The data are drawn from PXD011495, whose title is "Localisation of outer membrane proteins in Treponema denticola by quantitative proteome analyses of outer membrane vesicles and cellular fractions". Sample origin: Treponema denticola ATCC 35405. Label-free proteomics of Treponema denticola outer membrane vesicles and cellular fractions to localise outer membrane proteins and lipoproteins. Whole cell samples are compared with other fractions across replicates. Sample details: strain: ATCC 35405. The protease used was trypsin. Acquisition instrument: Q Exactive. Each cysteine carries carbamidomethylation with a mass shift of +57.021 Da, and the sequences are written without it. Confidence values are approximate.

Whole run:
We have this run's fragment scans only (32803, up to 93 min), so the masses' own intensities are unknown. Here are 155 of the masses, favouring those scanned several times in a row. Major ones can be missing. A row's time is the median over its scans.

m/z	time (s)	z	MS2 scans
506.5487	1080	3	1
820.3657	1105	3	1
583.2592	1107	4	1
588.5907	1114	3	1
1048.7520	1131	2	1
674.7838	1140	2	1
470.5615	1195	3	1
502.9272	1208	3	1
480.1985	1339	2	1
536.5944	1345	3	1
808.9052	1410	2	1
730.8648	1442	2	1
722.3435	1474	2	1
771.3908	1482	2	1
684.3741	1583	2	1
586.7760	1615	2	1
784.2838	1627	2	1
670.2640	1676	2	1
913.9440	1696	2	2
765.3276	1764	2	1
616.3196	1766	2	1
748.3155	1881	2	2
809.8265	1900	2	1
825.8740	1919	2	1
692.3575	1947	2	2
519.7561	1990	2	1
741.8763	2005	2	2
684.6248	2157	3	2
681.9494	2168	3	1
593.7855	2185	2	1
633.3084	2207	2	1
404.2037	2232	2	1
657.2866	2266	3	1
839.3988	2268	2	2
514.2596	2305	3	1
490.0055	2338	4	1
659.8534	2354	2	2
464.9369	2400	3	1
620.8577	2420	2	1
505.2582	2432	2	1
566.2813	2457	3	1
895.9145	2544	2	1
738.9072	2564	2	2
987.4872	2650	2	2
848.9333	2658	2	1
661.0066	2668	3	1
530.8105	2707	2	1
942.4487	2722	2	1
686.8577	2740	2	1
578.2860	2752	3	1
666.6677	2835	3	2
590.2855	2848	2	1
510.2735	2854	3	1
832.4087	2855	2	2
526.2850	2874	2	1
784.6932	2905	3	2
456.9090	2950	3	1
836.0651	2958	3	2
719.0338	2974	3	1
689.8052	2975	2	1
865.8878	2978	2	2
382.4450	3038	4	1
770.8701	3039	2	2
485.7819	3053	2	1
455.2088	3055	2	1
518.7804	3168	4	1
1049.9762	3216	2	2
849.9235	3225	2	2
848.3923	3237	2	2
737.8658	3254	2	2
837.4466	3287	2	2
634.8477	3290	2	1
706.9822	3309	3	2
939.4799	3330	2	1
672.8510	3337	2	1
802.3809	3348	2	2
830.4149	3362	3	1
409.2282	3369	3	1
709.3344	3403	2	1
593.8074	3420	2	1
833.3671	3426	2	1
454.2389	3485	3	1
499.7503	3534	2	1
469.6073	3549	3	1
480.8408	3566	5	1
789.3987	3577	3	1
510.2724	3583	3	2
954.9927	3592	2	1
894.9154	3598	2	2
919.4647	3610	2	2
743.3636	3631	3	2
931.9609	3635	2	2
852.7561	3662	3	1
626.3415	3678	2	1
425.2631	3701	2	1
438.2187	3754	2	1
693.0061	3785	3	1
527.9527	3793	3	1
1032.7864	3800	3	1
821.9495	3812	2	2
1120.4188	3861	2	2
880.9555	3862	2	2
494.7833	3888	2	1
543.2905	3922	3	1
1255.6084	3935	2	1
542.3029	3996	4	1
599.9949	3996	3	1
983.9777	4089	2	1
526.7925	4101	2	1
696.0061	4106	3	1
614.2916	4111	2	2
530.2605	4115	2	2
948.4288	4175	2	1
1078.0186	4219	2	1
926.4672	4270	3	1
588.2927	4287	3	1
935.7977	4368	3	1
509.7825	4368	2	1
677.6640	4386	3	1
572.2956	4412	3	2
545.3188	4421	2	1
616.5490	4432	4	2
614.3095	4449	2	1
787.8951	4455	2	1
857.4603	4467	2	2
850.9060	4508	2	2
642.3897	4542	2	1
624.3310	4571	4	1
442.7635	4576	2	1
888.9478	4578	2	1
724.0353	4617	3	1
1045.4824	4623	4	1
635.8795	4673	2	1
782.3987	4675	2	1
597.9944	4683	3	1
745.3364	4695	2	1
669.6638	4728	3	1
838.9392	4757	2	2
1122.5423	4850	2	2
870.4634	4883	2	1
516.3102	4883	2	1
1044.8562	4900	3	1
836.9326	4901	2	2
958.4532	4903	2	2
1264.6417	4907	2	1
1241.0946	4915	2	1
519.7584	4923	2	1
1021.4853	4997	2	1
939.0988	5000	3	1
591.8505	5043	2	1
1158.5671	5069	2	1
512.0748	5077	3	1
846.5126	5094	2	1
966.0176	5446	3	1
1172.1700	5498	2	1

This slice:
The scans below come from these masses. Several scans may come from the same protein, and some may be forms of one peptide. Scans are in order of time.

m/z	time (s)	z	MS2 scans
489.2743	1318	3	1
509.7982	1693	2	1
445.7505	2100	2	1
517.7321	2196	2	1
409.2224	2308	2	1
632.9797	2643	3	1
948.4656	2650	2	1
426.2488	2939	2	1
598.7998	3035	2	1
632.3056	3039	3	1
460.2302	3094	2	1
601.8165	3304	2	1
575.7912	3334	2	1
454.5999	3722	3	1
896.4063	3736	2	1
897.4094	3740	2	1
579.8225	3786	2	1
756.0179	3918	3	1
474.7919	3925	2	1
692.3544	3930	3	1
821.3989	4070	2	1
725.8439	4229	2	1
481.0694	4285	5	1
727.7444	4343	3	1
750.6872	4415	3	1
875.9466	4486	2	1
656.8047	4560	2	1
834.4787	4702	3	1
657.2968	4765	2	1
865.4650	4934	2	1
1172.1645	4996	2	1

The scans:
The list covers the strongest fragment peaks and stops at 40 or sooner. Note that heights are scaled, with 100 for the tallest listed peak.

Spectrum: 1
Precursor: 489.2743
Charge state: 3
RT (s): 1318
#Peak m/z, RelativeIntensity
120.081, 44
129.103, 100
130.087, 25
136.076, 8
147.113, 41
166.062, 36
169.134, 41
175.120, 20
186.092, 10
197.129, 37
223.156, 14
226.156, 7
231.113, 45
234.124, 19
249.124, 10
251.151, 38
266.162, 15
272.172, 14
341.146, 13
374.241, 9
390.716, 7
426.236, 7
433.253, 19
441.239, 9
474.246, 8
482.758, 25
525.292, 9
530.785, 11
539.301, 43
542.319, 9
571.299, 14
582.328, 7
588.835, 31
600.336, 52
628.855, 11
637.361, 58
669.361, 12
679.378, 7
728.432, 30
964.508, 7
Ions assigned: 175.120 [y1+ +R], 272.172 [y2+ +P], 542.319 [y5+ +GGR], 679.378 [y6+ +H], 390.716 [y7++ +T], 441.239 [y8++ +T], 571.299 [y10++ +IM[Oxidation]], 669.361 [y12++ +PV], 226.156 [b2+ +KP], 525.292 [y5-NH3+], 964.508 [y9-CH4SO+], 539.301 [y10-CH4SO++], 637.361 [y12-CH4SO++]
Proposed peptide: KPVIM[Oxidation]TTHGGRPR - 99%
Source protein: Citrate lyase alpha chain (citF, Q73M78)

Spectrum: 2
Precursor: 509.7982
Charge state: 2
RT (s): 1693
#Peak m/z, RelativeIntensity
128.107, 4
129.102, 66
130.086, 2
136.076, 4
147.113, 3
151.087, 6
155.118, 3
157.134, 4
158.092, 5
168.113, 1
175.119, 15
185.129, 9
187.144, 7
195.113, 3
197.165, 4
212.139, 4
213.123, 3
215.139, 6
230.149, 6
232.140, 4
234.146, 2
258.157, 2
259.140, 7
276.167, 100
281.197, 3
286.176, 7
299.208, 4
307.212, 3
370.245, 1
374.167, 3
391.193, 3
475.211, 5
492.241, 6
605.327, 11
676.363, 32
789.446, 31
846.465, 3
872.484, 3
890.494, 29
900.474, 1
Ions assigned: 175.119 [y1+ +R], 276.167 [y2+ +T], 391.193 [y3+ +D], 492.241 [y4+ +T], 605.327 [y5+ +I], 676.363 [y6+ +A], 789.446 [y7+ +I], 890.494 [y8+ +T], 230.149 [b2+ +KT], 158.092 [y1-NH3+], 258.157 [y2-H2O+], 259.140 [y2-NH3+], 374.167 [y3-NH3+], 475.211 [y4-NH3+], 872.484 [y8-H2O+], 212.139 [b2-H2O+], 213.123 [b2-NH3+], 157.134 [int(IA-CO)], 185.129 [int(IA)], 187.144 [int(TI-CO)], 215.139 [int(TI)], 286.176 [int(TIA)]
Proposed peptide: KTIAITDTR - 99%
Source protein: Citrate lyase alpha chain (citF, Q73M78)

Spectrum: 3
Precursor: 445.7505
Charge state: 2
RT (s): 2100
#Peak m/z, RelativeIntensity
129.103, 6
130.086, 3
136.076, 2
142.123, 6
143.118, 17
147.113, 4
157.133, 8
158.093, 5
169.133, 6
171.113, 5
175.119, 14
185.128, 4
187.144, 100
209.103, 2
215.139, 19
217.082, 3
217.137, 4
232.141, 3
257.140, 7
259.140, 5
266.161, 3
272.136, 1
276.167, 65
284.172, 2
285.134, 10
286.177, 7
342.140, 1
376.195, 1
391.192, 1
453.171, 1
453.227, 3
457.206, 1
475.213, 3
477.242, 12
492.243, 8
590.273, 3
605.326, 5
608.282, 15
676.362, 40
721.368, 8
Against scan 2, the neutral mass is about 128.10 Da lighter. Shared peaks include scan 2's y1+, y2+, y3+, y4+, y5+ and y6+.
Ions assigned: 175.119 [y1+ +R], 276.167 [y2+ +T], 391.192 [y3+ +D], 492.243 [y4+ +T], 605.326 [y5+ +I], 676.362 [y6+ +A], 215.139 [b2+ +TI], 286.177 [b3+ +A], 158.093 [y1-NH3+], 259.140 [y2-NH3+], 475.213 [y4-NH3+], 187.144 [a2+], 157.133 [int(IA-CO)], 185.128 [int(IA)], 217.082 [int(TD)]
Proposed peptide: TIAITDTR - 99%
Source protein: Citrate lyase alpha chain (citF, Q73M78)
Likely also present: GIIMTSNR, 2+, precursor 446.24. Ions: 171.113 [b2+], 376.195 [y3+], 477.242 [y4+], 608.282 [y5+], 721.368 [y6+]

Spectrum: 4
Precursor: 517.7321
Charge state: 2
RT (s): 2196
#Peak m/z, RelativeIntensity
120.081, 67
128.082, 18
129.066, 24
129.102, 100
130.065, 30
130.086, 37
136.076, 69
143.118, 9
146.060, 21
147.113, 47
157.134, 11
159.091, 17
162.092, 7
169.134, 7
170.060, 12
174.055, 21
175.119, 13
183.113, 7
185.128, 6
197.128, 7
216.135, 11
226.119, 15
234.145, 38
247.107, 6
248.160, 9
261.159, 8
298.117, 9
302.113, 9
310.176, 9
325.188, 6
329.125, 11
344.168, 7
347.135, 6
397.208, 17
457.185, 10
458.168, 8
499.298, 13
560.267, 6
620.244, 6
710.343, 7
Ions assigned: none
Proposed peptide: unidentified

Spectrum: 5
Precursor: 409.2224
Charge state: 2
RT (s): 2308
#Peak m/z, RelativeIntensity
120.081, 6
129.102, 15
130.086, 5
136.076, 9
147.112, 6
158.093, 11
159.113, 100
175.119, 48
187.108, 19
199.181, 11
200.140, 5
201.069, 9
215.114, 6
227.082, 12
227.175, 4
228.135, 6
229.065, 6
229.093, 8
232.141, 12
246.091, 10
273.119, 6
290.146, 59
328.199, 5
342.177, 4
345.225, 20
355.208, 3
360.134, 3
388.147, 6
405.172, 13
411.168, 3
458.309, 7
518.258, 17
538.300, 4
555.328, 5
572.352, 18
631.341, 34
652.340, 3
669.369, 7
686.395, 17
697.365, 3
Ions assigned: 175.119 [y1+ +R], 232.141 [y2+ +G], 345.225 [y3+ +L], 458.309 [y4+ +I], 572.352 [y5+ +N], 686.395 [y6+ +N], 246.091 [b2+ +MN], 360.134 [b3+ +N], 158.093 [y1-NH3+], 215.114 [y2-NH3+], 328.199 [y3-NH3+], 555.328 [y5-NH3+], 669.369 [y6-NH3+], 229.065 [b2-NH3+], 342.177 [int(NNI)]
Proposed peptide: MNNILGR - 99%
Source protein: Citrate lyase alpha chain (citF, Q73M78)

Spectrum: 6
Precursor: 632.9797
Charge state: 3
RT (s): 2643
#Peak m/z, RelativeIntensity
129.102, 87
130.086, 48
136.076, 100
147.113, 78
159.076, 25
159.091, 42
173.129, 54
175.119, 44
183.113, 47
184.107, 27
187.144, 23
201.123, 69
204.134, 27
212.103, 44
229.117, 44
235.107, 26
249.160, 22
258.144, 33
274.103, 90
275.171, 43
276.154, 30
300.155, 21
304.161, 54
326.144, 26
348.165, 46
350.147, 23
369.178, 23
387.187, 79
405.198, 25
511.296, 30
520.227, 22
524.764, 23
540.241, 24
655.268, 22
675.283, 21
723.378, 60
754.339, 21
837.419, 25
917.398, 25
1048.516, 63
Ions assigned: 147.113 [y1+ +K], 204.134 [y2+ +G], 275.171 [y3+ +A], 511.296 [y5+ +HV], 723.378 [y7+ +PD], 837.419 [y8+ +N], 1048.516 [y10+ +PN], 524.764 [y10++], 201.123 [b2+ +IS], 387.187 [b4+ +AD], 129.102 [y1-H2O+], 130.086 [y1-NH3+], 258.144 [y3-NH3+], 183.113 [b2-H2O+], 369.178 [b4-H2O+], 173.129 [a2+], 159.076 [int(SA)], 184.107 [int(NP-CO)], 212.103 [int(NP)], 229.117 [int(DL)], 235.107 [int(YA)], 274.103 [int(SAD)], 300.155 [int(ADL)], 326.144 [int(NPN)], 350.147 [int(PDH)], 675.283 [int(PNNPDH)], 136.076 [Imm-Y]
Proposed peptide: ISADLYANPNNPDHVAGK at M+1 - 98%
Source protein: Citrate lyase alpha chain (citF, Q73M78)

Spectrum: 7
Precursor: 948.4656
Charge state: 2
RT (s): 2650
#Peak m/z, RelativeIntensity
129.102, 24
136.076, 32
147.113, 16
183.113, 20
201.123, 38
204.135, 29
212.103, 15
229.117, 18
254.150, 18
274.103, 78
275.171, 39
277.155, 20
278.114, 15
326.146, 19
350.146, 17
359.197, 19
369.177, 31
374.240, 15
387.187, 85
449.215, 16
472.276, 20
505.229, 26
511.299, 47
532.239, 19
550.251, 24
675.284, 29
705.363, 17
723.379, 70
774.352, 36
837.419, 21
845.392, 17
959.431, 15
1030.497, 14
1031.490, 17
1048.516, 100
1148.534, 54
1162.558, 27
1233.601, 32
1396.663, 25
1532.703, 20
Ions assigned: 147.113 [y1+ +K], 204.135 [y2+ +G], 275.171 [y3+ +A], 374.240 [y4+ +V], 511.299 [y5+ +H], 723.379 [y7+ +PD], 837.419 [y8+ +N], 1048.516 [y10+ +PN], 1162.558 [y11+ +N], 1233.601 [y12+ +A], 1396.663 [y13+ +Y], 201.123 [b2+ +IS], 387.187 [b4+ +AD], 129.102 [y1-H2O+], 705.363 [y7-H2O+], 1030.497 [y10-H2O+], 1031.490 [y10-NH3+], 183.113 [b2-H2O+], 254.150 [b3-H2O+], 369.177 [b4-H2O+], 212.103 [int(NP)], 229.117 [int(DL)], 274.103 [int(SAD)], 277.155 [int(LY)], 326.146 [int(NPN)], 350.146 [int(PDH)], 449.215 [int(PDHV)], 675.284 [int(PNNPDH)], 136.076 [Imm-Y]
Proposed peptide: ISADLYANPNNPDHVAGK - 99%
Source protein: Citrate lyase alpha chain (citF, Q73M78)

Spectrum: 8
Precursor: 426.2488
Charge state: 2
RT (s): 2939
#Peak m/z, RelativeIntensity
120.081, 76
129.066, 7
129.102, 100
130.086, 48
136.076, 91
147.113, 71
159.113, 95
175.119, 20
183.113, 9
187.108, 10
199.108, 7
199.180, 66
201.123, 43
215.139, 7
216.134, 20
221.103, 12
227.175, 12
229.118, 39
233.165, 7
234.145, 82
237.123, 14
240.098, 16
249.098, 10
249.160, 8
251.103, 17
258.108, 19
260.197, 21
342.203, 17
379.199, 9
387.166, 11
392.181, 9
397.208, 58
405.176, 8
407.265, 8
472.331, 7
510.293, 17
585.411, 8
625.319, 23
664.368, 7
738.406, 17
Ions assigned: 147.113 [y1+ +K], 234.145 [y2+ +S], 397.208 [y3+ +Y], 510.293 [y4+ +I], 625.319 [y5+ +D], 738.406 [y6+ +L], 227.175 [b2+ +IL], 342.203 [b3+ +D], 129.102 [y1-H2O+], 130.086 [y1-NH3+], 216.134 [y2-H2O+], 379.199 [y3-H2O+], 199.180 [a2+], 201.123 [int(LD-CO)], 229.118 [int(LD)], 251.103 [int(YS)], 392.181 [int(DIY)], 136.076 [Imm-Y]
Proposed peptide: ILDIYSK - 50%; else LIDLYSK - 50%
Mass alone cannot separate the I and L versions.
Source protein: Apolipoprotein N-acyltransferase 2 (lnt2, P61038)

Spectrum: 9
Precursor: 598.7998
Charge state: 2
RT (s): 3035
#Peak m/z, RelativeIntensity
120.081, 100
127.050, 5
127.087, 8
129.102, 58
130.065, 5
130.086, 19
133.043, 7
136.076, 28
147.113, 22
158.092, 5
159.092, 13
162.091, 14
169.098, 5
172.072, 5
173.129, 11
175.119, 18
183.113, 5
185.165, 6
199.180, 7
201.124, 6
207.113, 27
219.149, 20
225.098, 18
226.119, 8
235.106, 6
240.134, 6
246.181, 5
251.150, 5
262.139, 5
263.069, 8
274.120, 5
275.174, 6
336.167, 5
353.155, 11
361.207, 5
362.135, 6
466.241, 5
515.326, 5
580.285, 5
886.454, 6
Ions assigned: 147.113 [y1+ +K], 262.139 [y2+ +D], 361.207 [y3+ +V], 129.102 [y1-H2O+], 130.086 [y1-NH3+], 886.454 [y8-CH4SO+], 219.149 [a2+], 120.081 [Imm-F]
Proposed peptide: FVDM[Oxidation]VVEVDK - 40%
Source protein: Citrate lyase alpha chain (citF, Q73M78), if the peptide is right

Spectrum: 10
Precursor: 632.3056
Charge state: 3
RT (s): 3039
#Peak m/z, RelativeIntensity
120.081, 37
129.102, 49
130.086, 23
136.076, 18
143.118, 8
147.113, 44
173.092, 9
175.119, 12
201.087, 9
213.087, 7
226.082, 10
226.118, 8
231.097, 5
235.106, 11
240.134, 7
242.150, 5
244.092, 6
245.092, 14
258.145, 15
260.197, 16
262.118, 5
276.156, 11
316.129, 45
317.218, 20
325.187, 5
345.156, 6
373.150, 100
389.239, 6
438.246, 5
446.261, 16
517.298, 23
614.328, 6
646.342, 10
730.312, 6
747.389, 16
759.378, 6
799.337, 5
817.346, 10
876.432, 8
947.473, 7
Ions assigned: 147.113 [y1+ +K], 276.156 [y2+ +E], 389.239 [y3+ +L], 446.261 [y4+ +G], 517.298 [y5+ +A], 646.342 [y6+ +E], 747.389 [y7+ +T], 876.432 [y8+ +E], 947.473 [y9+ +A], 244.092 [b2+ +EN], 129.102 [y1-H2O+], 130.086 [y1-NH3+], 258.145 [y2-H2O+], 226.082 [b2-H2O+], 373.150 [b3-H2O+], 730.312 [b6-H2O+], 817.346 [b7-H2O+], 173.092 [int(AE-CO)], 201.087 [int(AE)], 213.087 [int(ET-H2O)], 231.097 [int(ET)], 242.150 [int(AGL)], 262.118 [int(NF)], 120.081 [Imm-F]
Proposed peptide: ENFNKDSLAETEAGLEK - 99%
Source protein: Ankyrin repeat protein (TDE_0502, Q73QE1)

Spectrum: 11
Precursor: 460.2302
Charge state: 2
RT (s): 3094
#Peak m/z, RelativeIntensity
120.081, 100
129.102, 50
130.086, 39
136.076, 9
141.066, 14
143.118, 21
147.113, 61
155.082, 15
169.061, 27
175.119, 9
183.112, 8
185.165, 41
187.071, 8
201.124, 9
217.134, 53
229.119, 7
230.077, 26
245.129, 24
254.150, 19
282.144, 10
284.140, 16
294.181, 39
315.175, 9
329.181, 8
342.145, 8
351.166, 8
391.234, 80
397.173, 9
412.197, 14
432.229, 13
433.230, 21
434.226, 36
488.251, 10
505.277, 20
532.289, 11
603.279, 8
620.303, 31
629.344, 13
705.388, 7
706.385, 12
Ions assigned: 147.113 [y1+ +K], 294.181 [y2+ +F], 391.234 [y3+ +P], 505.277 [y4+ +N], 620.303 [y5+ +D], 187.071 [b2+ +EG], 129.102 [y1-H2O+], 130.086 [y1-NH3+], 488.251 [y4-NH3+], 603.279 [y5-NH3+], 169.061 [b2-H2O+], 282.144 [b3-H2O+], 397.173 [b4-H2O+], 201.124 [int(LD-CO)], 217.134 [int(PF-CO)], 229.119 [int(LD)], 230.077 [int(DN)], 245.129 [int(PF)], 120.081 [Imm-F]
Proposed peptide: EGLDNPFK - 99%
Source protein: Citrate lyase alpha chain (citF, Q73M78)

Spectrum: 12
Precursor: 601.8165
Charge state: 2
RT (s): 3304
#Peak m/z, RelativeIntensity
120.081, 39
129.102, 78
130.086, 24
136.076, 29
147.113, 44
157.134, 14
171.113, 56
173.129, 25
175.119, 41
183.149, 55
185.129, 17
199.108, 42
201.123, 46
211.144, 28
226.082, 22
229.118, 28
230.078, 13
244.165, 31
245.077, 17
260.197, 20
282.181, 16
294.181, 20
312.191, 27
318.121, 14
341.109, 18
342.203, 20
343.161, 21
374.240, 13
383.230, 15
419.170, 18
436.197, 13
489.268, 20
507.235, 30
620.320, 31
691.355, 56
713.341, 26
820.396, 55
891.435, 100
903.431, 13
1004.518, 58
Ions assigned: 175.119 [y1+ +R], 436.197 [y3+ +TC], 507.235 [y4+ +A], 620.320 [y5+ +L], 691.355 [y6+ +A], 820.396 [y7+ +E], 891.435 [y8+ +A], 1004.518 [y9+ +L], 199.108 [b2+ +TP], 312.191 [b3+ +L], 383.230 [b4+ +A], 318.121 [y2-NH3+], 419.170 [y3-NH3+], 294.181 [b3-H2O+], 171.113 [a2+], 157.134 [int(LA-CO)], 183.149 [int(PL-CO)], 185.129 [int(LA)], 211.144 [int(PL)], 282.181 [int(PLA)]
Proposed peptide: TPLAEALATCR - 99%
Source protein: Ankyrin repeat protein (TDE_0502, Q73QE1)

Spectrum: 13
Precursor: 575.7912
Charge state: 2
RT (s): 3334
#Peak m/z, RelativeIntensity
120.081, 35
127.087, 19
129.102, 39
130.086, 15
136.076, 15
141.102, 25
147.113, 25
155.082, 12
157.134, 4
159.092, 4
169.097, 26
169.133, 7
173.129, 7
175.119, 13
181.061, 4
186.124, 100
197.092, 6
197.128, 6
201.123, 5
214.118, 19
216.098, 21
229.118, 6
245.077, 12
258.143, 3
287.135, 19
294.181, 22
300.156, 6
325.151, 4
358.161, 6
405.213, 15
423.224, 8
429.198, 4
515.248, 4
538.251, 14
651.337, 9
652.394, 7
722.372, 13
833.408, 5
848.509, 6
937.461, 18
Ions assigned: 147.113 [y1+ +K], 294.181 [y2+ +F], 423.224 [y3+ +E], 538.251 [y4+ +D], 651.337 [y5+ +L], 722.372 [y6+ +A], 937.461 [y8+ +SQ], 214.118 [b2+ +NV], 129.102 [y1-H2O+], 130.086 [y1-NH3+], 405.213 [y3-H2O+], 833.408 [y7-NH3+], 197.092 [b2-NH3+], 186.124 [a2+], 201.123 [int(LD-CO)], 216.098 [int(SQ)], 229.118 [int(LD)], 245.077 [int(DE)], 287.135 [int(SQA)], 300.156 [int(ALD)], 358.161 [int(LDE)], 429.198 [int(ALDE)], 120.081 [Imm-F]
Proposed peptide: NVSQALDEFK - 99%
Source protein: Citrate lyase alpha chain (citF, Q73M78)

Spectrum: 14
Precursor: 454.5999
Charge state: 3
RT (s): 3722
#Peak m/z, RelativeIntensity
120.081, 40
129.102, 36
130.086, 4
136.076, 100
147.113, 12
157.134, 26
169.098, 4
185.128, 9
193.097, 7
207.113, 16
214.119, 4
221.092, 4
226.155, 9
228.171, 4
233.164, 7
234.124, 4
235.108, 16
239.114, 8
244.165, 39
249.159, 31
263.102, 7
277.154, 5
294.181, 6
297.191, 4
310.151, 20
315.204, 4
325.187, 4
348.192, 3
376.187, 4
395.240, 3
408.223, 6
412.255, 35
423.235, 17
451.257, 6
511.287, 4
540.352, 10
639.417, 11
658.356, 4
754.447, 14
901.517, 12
Ions assigned: 147.113 [y1+ +K], 244.165 [y2+ +P], 315.204 [y3+ +A], 412.255 [y4+ +P], 540.352 [y5+ +K], 639.417 [y6+ +V], 754.447 [y7+ +D], 901.517 [y8+ +F], 451.257 [y8++], 277.154 [b2+ +LY], 348.192 [b3+ +A], 129.102 [y1-H2O+], 130.086 [y1-NH3+], 226.155 [y2-H2O+], 297.191 [y3-H2O+], 249.159 [a2+], 157.134 [int(AL-CO)], 169.098 [int(PA)], 185.128 [int(AL)], 207.113 [int(YA-CO)], 228.171 [int(VK)], 235.108 [int(YA)], 263.102 [int(FD)], 376.187 [int(LFD)], 120.081 [Imm-F], 136.076 [Imm-Y]
Proposed peptide: LYALFDVKPAPK - 99%
Source protein: Ankyrin repeat protein (TDE_0502, Q73QE1)

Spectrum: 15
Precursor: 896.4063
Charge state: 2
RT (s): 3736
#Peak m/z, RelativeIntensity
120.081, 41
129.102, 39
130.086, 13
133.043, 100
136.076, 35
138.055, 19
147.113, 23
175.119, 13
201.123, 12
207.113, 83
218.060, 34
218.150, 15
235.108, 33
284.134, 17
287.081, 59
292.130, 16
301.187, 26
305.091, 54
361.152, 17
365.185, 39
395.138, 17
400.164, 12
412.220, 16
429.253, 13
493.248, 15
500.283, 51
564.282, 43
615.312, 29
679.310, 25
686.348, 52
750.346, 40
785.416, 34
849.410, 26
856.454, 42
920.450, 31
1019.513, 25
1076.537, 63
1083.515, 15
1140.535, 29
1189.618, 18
Ions assigned: 147.113 [y1+ +K], 218.150 [y2+ +A], 365.185 [y3+ +M[Oxidation]], 493.248 [y4+ +Q], 564.282 [y5+ +A], 679.310 [y6+ +D], 750.346 [y7+ +A], 849.410 [y8+ +V], 920.450 [y9+ +A], 1083.515 [y10+ +Y], 1140.535 [y11+ +G], 235.108 [b2+ +SF], 395.138 [b3+ +C], 129.102 [y1-H2O+], 130.086 [y1-NH3+], 201.123 [y2-NH3+], 301.187 [y3-CH4SO+], 500.283 [y5-CH4SO+], 615.312 [y6-CH4SO+], 686.348 [y7-CH4SO+], 785.416 [y8-CH4SO+], 856.454 [y9-CH4SO+], 1019.513 [y10-CH4SO+], 1076.537 [y11-CH4SO+], 1189.618 [y12-CH4SO+], 207.113 [a2+], 218.060 [int(CG)], 287.081 [int(CGS-H2O)], 292.130 [int(GYA)], 305.091 [int(CGS)], 120.081 [Imm-F], 133.043 [Imm-C(cam)], 136.076 [Imm-Y]
Proposed peptide: SFCGSLGYAVADAQM[Oxidation]AK - 99%
Source protein: Citrate lyase alpha chain (citF, Q73M78)

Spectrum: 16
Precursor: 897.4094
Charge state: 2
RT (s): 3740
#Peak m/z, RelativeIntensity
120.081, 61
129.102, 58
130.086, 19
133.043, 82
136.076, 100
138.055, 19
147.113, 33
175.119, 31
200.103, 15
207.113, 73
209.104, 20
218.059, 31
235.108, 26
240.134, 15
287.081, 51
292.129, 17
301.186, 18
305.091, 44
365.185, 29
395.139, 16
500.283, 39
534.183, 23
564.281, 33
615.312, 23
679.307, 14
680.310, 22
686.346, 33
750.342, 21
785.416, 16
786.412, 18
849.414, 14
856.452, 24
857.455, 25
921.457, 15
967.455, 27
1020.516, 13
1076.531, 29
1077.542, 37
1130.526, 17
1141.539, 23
Ions assigned: 147.113 [y1+ +K], 365.185 [y3+ +M[Oxidation]A], 564.281 [y5+ +AQ], 679.307 [y6+ +D], 750.342 [y7+ +A], 849.414 [y8+ +V], 235.108 [b2+ +SF], 395.139 [b3+ +C], 129.102 [y1-H2O+], 130.086 [y1-NH3+], 301.186 [y3-CH4SO+], 500.283 [y5-CH4SO+], 615.312 [y6-CH4SO+], 686.346 [y7-CH4SO+], 785.416 [y8-CH4SO+], 856.452 [y9-CH4SO+], 1076.531 [y11-CH4SO+], 207.113 [a2+], 287.081 [int(CGS-H2O)], 292.129 [int(GYA)], 305.091 [int(CGS)], 120.081 [Imm-F], 133.043 [Imm-C(cam)], 136.076 [Imm-Y], 680.310 [y6+ isotope], 857.455 [y9-CH4SO+ isotope], 1077.542 [y11-CH4SO+ isotope]
Proposed peptide: SFCGSLGYAVADAQM[Oxidation]AK at M+2 - 99%
Source protein: Citrate lyase alpha chain (citF, Q73M78)

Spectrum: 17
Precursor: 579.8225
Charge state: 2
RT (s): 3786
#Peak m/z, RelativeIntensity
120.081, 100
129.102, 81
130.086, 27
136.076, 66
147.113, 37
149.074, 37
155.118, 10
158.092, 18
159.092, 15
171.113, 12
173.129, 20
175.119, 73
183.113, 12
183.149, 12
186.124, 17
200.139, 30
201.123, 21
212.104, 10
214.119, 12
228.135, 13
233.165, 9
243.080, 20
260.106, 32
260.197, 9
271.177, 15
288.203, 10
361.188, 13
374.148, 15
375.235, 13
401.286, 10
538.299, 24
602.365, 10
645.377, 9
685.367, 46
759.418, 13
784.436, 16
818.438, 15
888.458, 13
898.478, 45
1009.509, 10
Ions assigned: none
Proposed peptide: unknown
Several fragments fit a peptide of similar m/z: MQNVFYSLR, 2+, precursor 579.29. Ions: 175.119 [y1+], 260.106 [b2+], 288.203 [y2+], 374.148 [b3+], 375.235 [y3+], 538.299 [y4+], 685.367 [y5+], 784.436 [y6+], 898.478 [y7+]

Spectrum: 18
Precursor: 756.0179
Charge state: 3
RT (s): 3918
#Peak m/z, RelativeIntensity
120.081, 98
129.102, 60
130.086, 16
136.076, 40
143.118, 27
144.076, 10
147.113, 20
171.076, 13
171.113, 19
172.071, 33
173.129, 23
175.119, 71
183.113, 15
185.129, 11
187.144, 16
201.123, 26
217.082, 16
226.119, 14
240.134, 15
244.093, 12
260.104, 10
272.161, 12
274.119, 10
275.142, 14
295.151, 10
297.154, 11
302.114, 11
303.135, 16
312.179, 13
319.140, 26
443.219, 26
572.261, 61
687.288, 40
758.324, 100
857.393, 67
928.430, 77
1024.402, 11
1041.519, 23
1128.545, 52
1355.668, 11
Ions assigned: 175.119 [y1+ +R], 312.179 [y2+ +H], 443.219 [y3+ +M], 572.261 [y4+ +E], 687.288 [y5+ +D], 758.324 [y6+ +A], 857.393 [y7+ +V], 928.430 [y8+ +A], 1041.519 [y9+ +L], 1128.545 [y10+ +S], 1355.668 [y13+ +GGI], 172.071 [b2+ +NG], 319.140 [b3+ +F], 295.151 [y2-NH3+], 302.114 [b3-NH3+], 144.076 [a2+], 143.118 [int(GI-CO)], 171.113 [int(GI)], 173.129 [int(IS-CO)], 183.113 [int(IS-H2O)], 185.129 [int(LA)], 201.123 [int(IS)], 272.161 [int(SLA)], 120.081 [Imm-F]
Proposed peptide: NGFSM[Oxidation]QTGAGGISLAVADEMHR at M+1 - 99%
Source protein: Citrate lyase alpha chain (citF, Q73M78)

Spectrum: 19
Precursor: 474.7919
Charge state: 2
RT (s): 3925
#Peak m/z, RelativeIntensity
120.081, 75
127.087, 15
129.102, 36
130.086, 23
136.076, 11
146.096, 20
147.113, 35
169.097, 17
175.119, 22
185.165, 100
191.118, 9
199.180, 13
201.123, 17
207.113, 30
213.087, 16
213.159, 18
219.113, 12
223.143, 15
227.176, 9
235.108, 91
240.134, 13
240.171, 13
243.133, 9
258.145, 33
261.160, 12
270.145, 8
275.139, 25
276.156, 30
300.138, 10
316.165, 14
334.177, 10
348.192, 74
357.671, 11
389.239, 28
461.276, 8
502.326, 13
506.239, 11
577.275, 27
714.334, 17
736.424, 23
Ions assigned: 147.113 [y1+ +K], 276.156 [y2+ +E], 389.239 [y3+ +I], 502.326 [y4+ +L], 736.424 [y6+ +SF], 213.159 [b2+ +IV], 129.102 [y1-H2O+], 130.086 [y1-NH3+], 258.145 [y2-H2O+], 185.165 [a2+], 316.165 [int(VSF-H2O)], 334.177 [int(VSF)], 348.192 [int(SFL)], 461.276 [int(SFLI)], 120.081 [Imm-F]
Proposed peptide: IVSFLIEK - 99%
Source protein: Ankyrin repeat protein (TDE_0502, Q73QE1)

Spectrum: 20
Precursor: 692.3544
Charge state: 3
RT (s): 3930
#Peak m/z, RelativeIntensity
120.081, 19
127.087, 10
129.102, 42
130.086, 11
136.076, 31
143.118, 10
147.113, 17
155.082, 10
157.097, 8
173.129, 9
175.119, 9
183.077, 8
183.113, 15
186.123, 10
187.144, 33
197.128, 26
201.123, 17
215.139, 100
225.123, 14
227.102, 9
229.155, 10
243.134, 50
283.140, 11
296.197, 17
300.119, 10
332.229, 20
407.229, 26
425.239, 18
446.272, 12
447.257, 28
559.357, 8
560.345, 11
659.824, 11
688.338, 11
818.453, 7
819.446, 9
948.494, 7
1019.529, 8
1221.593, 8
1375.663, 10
Ions assigned: none
Proposed peptide: none found

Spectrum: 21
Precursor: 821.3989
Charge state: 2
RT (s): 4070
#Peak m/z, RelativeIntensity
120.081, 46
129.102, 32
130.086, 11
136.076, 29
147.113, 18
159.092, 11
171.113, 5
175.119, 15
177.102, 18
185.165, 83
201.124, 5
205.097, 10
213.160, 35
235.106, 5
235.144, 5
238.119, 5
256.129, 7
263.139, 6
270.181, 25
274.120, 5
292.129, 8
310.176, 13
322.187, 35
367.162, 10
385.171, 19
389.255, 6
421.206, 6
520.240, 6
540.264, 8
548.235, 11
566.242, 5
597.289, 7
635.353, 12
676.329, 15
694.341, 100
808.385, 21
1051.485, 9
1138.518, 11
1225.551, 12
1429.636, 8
Ions assigned: 147.113 [y1+ +K], 310.176 [y2+ +Y], 540.264 [y4+ +TE], 597.289 [y5+ +G], 694.341 [y6+ +P], 808.385 [y7+ +N], 1051.485 [y9+ +GW], 1138.518 [y10+ +S], 1225.551 [y11+ +S], 1429.636 [y13+ +GF], 213.160 [b2+ +LV], 270.181 [b3+ +G], 129.102 [y1-H2O+], 130.086 [y1-NH3+], 421.206 [y3-H2O+], 676.329 [y6-H2O+], 185.165 [a2+], 177.102 [int(GF-CO)], 205.097 [int(GF)], 235.106 [int(FS)], 238.119 [int(PGT-H2O)], 256.129 [int(PGT)], 274.120 [int(GFS-H2O)], 292.129 [int(GFS)], 385.171 [int(PGTE)], 548.235 [int(PGTEY)], 120.081 [Imm-F], 136.076 [Imm-Y], 159.092 [Imm-W]
Proposed peptide: LVGFSSGWNPGTEYK - 99%
Source protein: Apolipoprotein N-acyltransferase 2 (lnt2, P61038)

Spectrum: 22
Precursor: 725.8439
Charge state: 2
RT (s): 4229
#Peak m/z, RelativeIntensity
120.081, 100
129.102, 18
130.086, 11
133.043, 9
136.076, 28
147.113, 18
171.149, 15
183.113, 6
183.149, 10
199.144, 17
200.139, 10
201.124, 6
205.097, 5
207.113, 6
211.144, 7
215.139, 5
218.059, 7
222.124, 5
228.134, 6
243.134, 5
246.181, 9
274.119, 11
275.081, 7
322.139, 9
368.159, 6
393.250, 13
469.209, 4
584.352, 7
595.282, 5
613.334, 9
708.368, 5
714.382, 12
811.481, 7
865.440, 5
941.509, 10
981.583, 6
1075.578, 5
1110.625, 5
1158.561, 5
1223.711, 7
Ions assigned: 147.113 [y1+ +K], 246.181 [y2+ +V], 393.250 [y3+ +F], 613.334 [y5+ +GY], 714.382 [y6+ +T], 941.509 [y9+ +GGI], 1158.561 [y11+ +GC], 129.102 [y1-H2O+], 130.086 [y1-NH3+], 274.119 [b3-H2O+], 205.097 [int(FG)], 215.139 [int(IT)], 218.059 [int(GC)], 228.134 [int(GGI)], 275.081 [int(GCG)], 322.139 [int(TGY)], 368.159 [int(GYF)], 469.209 [int(TGYF)], 120.081 [Imm-F], 133.043 [Imm-C(cam)], 136.076 [Imm-Y]
Proposed peptide: GSFGCGGITGYFVK at M+1 - 99%
Source protein: Citrate lyase alpha chain (citF, Q73M78)

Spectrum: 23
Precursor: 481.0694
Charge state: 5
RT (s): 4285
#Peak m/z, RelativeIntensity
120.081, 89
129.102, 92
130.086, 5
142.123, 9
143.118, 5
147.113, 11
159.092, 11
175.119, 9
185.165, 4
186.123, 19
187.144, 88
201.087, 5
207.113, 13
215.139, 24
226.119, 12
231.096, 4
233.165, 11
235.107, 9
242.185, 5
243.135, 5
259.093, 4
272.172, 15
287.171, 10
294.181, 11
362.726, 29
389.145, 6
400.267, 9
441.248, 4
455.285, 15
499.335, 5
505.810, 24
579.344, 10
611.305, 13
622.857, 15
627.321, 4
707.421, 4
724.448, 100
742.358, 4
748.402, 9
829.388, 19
Ions assigned: 175.119 [y1+ +R], 272.172 [y2+ +P], 400.267 [y3+ +K], 499.335 [y4+ +V], 724.448 [y6+ +PQ], 362.726 [y6++], 455.285 [y8++ +GK], 505.810 [y9++ +T], 579.344 [y10++ +F], 622.857 [y11++ +S], 215.139 [b2+ +TI], 707.421 [y6-NH3+], 187.144 [a2+], 186.123 [int(GK)], 201.087 [int(AE)], 207.113 [int(SF-CO)], 226.119 [int(PQ)], 231.096 [int(EE-CO)], 235.107 [int(SF)], 242.185 [int(LK)], 243.135 [int(IE)], 259.093 [int(EE)], 287.171 [int(TGK)], 120.081 [Imm-F]
Proposed peptide: TIEELKEIAESFTGKPQVKPR at M+1 - 99%
Source protein: Citrate lyase alpha chain (citF, Q73M78)

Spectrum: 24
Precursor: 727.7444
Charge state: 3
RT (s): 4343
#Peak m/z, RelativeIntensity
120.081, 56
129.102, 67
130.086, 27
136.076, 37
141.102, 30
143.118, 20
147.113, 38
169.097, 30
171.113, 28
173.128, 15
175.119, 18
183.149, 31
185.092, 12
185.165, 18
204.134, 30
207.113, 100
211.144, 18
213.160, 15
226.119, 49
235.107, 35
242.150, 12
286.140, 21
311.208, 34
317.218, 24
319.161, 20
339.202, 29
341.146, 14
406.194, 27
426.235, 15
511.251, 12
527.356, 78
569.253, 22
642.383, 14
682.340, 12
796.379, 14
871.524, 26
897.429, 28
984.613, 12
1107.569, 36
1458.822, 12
Ions assigned: 147.113 [y1+ +K], 317.218 [y3+ +GL], 527.356 [y5+ +PI], 642.383 [y6+ +D], 871.524 [y8+ +TK], 984.613 [y9+ +I], 1458.822 [y14+], 171.113 [b2+ +IG], 286.140 [b3+ +D], 511.251 [b6+ +PAG], 129.102 [y1-H2O+], 130.086 [y1-NH3+], 143.118 [a2+], 226.119 [int(PAG)], 242.150 [int(AGI)], 339.202 [int(PAGI)], 341.146 [int(GDPA)]
Proposed peptide: IGDPAGIVSGTTQITKDPIGLK - 90%
Source protein: Citrate lyase alpha chain (citF, Q73M78)

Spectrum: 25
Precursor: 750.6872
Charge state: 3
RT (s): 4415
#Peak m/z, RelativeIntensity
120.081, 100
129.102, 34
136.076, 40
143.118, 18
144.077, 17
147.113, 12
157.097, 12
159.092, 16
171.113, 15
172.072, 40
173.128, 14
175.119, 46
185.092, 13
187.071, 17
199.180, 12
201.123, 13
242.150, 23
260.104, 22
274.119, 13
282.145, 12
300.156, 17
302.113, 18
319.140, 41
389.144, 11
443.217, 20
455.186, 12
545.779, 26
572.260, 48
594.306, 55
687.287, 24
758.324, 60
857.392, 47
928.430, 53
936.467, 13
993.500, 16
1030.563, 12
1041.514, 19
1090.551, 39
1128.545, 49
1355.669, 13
Ions assigned: 175.119 [y1+ +R], 443.217 [y3+ +MH], 572.260 [y4+ +E], 687.287 [y5+ +D], 758.324 [y6+ +A], 857.392 [y7+ +V], 928.430 [y8+ +A], 1041.514 [y9+ +L], 1128.545 [y10+ +S], 1355.669 [y13+ +GGI], 172.072 [b2+ +NG], 319.140 [b3+ +F], 302.113 [b3-NH3+], 389.144 [b4-NH3+], 144.077 [a2+], 143.118 [int(GI-CO)], 171.113 [int(GI)], 173.128 [int(IS-CO)], 187.071 [int(AD)], 201.123 [int(IS)], 242.150 [int(AVA)], 260.104 [int(MQ)], 120.081 [Imm-F]
Proposed peptide: NGFSMQTGAGGISLAVADEMHR at M+1 - 99%
Source protein: Citrate lyase alpha chain (citF, Q73M78)

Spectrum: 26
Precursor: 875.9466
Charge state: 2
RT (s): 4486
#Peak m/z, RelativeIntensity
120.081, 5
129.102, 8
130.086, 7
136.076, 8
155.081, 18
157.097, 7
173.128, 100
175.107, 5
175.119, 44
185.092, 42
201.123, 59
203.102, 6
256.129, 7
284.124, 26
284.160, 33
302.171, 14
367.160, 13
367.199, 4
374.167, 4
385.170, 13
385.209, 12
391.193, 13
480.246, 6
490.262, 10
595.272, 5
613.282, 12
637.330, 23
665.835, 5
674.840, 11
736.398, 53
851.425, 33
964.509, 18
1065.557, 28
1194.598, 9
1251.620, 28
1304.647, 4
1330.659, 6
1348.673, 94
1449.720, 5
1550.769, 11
Ions assigned: 175.119 [y1+ +R], 391.193 [y3+ +TD], 490.262 [y4+ +V], 637.330 [y5+ +F], 736.398 [y6+ +V], 851.425 [y7+ +D], 964.509 [y8+ +I], 1065.557 [y9+ +T], 1194.598 [y10+ +E], 1251.620 [y11+ +G], 1348.673 [y12+ +P], 674.840 [y12++], 1449.720 [y13+ +T], 1550.769 [y14+ +T], 201.123 [b2+ +TV], 302.171 [b3+ +T], 374.167 [y3-NH3+], 1330.659 [y12-H2O+], 665.835 [y12-H2O++], 284.160 [b3-H2O+], 385.209 [b4-H2O+], 173.128 [a2+], 155.081 [int(PG)], 175.107 [int(TT-CO)], 185.092 [int(TT-H2O)], 203.102 [int(TT)], 256.129 [int(TPG)], 284.124 [int(PGE)], 385.170 [int(TPGE)], 613.282 [int(PGETID)], 120.081 [Imm-F]
Proposed peptide: TVTTPGETIDVFVTDR - 99%
Source protein: Citrate lyase alpha chain (citF, Q73M78)

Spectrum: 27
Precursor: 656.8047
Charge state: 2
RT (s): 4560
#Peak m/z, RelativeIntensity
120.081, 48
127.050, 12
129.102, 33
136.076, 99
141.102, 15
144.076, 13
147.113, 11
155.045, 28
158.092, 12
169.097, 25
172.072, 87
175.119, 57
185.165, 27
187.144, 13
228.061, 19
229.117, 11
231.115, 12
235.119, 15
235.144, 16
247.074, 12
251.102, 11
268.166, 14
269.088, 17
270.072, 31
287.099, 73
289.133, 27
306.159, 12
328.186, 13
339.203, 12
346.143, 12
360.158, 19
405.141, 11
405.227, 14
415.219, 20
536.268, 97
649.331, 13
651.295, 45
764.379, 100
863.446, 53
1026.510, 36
Ions assigned: 175.119 [y1+ +R], 306.159 [y2+ +M], 405.227 [y3+ +V], 536.268 [y4+ +M], 651.295 [y5+ +D], 764.379 [y6+ +L], 863.446 [y7+ +V], 1026.510 [y8+ +Y], 172.072 [b2+ +NG], 287.099 [b3+ +D], 158.092 [y1-NH3+], 289.133 [y2-NH3+], 155.045 [b2-NH3+], 269.088 [b3-H2O+], 270.072 [b3-NH3+], 144.076 [a2+], 229.117 [int(LD)], 231.115 [int(MV)], 247.074 [int(DM)], 328.186 [int(VLD)], 346.143 [int(DMV)], 360.158 [int(LDM)], 136.076 [Imm-Y]
Proposed peptide: NGDYVLDMVMR - 99%
Source protein: Citrate lyase alpha chain (citF, Q73M78)

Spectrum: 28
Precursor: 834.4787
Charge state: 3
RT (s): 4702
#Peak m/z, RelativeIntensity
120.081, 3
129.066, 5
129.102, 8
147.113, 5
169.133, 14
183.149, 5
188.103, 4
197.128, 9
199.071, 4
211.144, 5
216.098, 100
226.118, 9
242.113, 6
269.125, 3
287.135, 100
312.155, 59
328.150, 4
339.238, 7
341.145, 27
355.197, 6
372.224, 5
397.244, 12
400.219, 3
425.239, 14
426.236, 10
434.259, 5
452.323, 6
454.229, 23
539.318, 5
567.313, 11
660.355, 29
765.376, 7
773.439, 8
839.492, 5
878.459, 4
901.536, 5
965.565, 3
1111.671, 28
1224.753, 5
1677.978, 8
Ions assigned: none
Proposed peptide: no reliable match

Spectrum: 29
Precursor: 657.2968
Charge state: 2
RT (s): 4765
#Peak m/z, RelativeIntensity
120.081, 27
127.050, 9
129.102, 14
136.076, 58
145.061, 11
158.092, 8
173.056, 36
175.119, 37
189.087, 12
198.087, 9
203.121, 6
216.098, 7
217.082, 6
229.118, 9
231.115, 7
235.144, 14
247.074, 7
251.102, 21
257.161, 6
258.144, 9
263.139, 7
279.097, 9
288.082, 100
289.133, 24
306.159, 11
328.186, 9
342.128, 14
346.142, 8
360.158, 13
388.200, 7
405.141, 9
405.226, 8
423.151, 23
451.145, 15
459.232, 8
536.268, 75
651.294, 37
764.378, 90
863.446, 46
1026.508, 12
Compared with scan 27, the neutral mass is about 0.98 Da heavier. Recurring here: that scan's y1+, y2+, y3+, y4+, y5+, y6+, y7+ and y8+. Shifted by that mass: scan 27's b2+ to 173.056, b3+ to 288.082.
Ions assigned: 175.119 [y1+ +R], 306.159 [y2+ +M], 405.226 [y3+ +V], 536.268 [y4+ +M], 651.294 [y5+ +D], 764.378 [y6+ +L], 863.446 [y7+ +V], 1026.508 [y8+ +Y], 173.056 [b2+ +N[Deamidated]G], 288.082 [b3+ +D], 451.145 [b4+ +Y], 158.092 [y1-NH3+], 289.133 [y2-NH3+], 388.200 [y3-NH3+], 145.061 [a2+], 423.151 [a4+], 203.121 [int(MV-CO)], 229.118 [int(LD)], 231.115 [int(MV)], 235.144 [int(YV-CO)], 247.074 [int(DM)], 251.102 [int(DY-CO)], 263.139 [int(YV)], 279.097 [int(DY)], 328.186 [int(VLD)], 346.142 [int(DMV)], 360.158 [int(LDM)], 136.076 [Imm-Y]
Proposed peptide: N[Deamidated]GDYVLDMVMR - 98%
Source protein: Citrate lyase alpha chain (citF, Q73M78)

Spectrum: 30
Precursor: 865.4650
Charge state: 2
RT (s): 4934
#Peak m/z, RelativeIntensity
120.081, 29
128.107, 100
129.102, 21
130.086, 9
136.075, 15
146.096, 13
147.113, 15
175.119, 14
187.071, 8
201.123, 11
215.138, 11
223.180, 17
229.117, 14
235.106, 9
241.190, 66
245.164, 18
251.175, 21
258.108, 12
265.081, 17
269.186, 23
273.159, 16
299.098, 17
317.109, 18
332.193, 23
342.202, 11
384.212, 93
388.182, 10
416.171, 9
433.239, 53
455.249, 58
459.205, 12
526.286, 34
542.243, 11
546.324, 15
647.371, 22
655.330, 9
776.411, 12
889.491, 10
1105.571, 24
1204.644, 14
Ions assigned: 147.113 [y1+ +K], 129.102 [y1-H2O+], 130.086 [y1-NH3+], 299.098 [b3-NH3+]
Proposed peptide: NSNVVQAAEIAEMLIK - 50%; else KPSGGVSLFSRPSTGPR - 10%
Different peptides fit this precursor.
Source protein: Ankyrin repeat protein (TDE_0502, Q73QE1), if the peptide is right

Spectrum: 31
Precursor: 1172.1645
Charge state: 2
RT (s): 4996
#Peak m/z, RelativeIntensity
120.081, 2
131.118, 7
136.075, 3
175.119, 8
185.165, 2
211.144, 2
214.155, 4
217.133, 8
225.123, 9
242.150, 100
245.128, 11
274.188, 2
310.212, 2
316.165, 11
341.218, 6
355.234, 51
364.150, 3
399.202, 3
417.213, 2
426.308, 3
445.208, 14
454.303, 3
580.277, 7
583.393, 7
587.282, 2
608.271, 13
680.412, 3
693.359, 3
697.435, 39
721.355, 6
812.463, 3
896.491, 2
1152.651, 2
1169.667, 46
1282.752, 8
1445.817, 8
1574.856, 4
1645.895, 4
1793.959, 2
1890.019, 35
Ions assigned: 175.119 [y1+ +R], 274.188 [y2+ +V], 583.393 [y5+ +PLV], 697.435 [y6+ +N], 812.463 [y7+ +D], 1169.667 [y10+ +PFI], 1282.752 [y11+ +I], 1445.817 [y12+ +Y], 1574.856 [y13+ +E], 1645.895 [y14+ +A], 1890.019 [y16+ +PF], 242.150 [b2+ +IQ], 355.234 [b3+ +L], 454.303 [b4+ +V], 1152.651 [y10-NH3+], 225.123 [b2-NH3+], 680.412 [b6-H2O+], 214.155 [a2+], 426.308 [a4+], 211.144 [int(IP)], 217.133 [int(PF-CO)], 245.128 [int(PF)], 310.212 [int(LVP)], 316.165 [int(PFA)], 341.218 [int(QLV)], 364.150 [int(AEY)], 445.208 [int(PFAE)], 587.282 [int(PFIDN)], 608.271 [int(PFAEY)], 721.355 [int(PFAEYI)], 120.081 [Imm-F], 136.075 [Imm-Y]
Proposed peptide: IQLVPFAEYIPFIDNPLVVR - 99%
Source protein: Apolipoprotein N-acyltransferase 2 (lnt2, P61038)

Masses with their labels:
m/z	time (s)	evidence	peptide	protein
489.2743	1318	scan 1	KPVIM[Oxidation]TTHGGRPR	citF
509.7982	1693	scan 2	KTIAITDTR	citF
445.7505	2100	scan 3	TIAITDTR	citF
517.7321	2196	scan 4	unlabelled	-
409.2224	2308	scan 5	MNNILGR	citF
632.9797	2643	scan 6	ISADLYANPNNPDHVAGK at M+1	citF
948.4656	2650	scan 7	ISADLYANPNNPDHVAGK	citF
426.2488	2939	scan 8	ILDIYSK (I or L uncertain)	lnt2
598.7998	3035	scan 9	FVDM[Oxidation]VVEVDK (only a guess)	citF, if the peptide is right
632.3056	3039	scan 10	ENFNKDSLAETEAGLEK	Ankyrin repeat protein (Q73QE1)
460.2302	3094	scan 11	EGLDNPFK	citF
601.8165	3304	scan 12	TPLAEALATCR	Ankyrin repeat protein (Q73QE1)
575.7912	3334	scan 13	NVSQALDEFK	citF
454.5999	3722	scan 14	LYALFDVKPAPK	Ankyrin repeat protein (Q73QE1)
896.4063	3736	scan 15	SFCGSLGYAVADAQM[Oxidation]AK	citF
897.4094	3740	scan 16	SFCGSLGYAVADAQM[Oxidation]AK at M+2	citF
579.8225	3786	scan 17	unlabelled	-
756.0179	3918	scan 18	NGFSM[Oxidation]QTGAGGISLAVADEMHR at M+1	citF
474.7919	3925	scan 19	IVSFLIEK	Ankyrin repeat protein (Q73QE1)
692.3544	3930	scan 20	unlabelled	-
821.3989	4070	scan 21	LVGFSSGWNPGTEYK	lnt2
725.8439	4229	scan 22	GSFGCGGITGYFVK at M+1	citF
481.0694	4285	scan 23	TIEELKEIAESFTGKPQVKPR at M+1	citF
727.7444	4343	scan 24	IGDPAGIVSGTTQITKDPIGLK	citF
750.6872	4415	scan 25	NGFSMQTGAGGISLAVADEMHR at M+1	citF
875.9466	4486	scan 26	TVTTPGETIDVFVTDR	citF
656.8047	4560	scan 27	NGDYVLDMVMR	citF
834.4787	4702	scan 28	unlabelled	-
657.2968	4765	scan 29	N[Deamidated]GDYVLDMVMR	citF
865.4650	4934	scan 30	NSNVVQAAEIAEMLIK (uncertain)	Ankyrin repeat protein (Q73QE1), if the peptide is right
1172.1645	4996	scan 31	IQLVPFAEYIPFIDNPLVVR	lnt2

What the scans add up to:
- Scans 1, 2, 3, 5, 6, 7, 11, 13, 15, 16, 18, 22, 23, 24, 25, 26, 27 and 29: 14 peptides of Citrate lyase alpha chain (citF, Q73M78). These scans cover residues 1-15, 39-48, 63-73, 129-141, 173-198, 221-242, 259-280, 289-302, 335-352, 416-431 and 456-476 of its 498 residues. Scan 9 may belong here too.
- Scans 8, 21 and 31: 3 peptides of Apolipoprotein N-acyltransferase 2 (lnt2, P61038). These scans cover residues 333-359 and 364-378 of its 525 residues.
- Scans 10, 12, 14 and 19: 4 peptides of Ankyrin repeat protein (TDE_0502, Q73QE1). These scans cover residues 120-127, 140-150 and 191-219 of its 354 residues. Scan 30 may belong here too.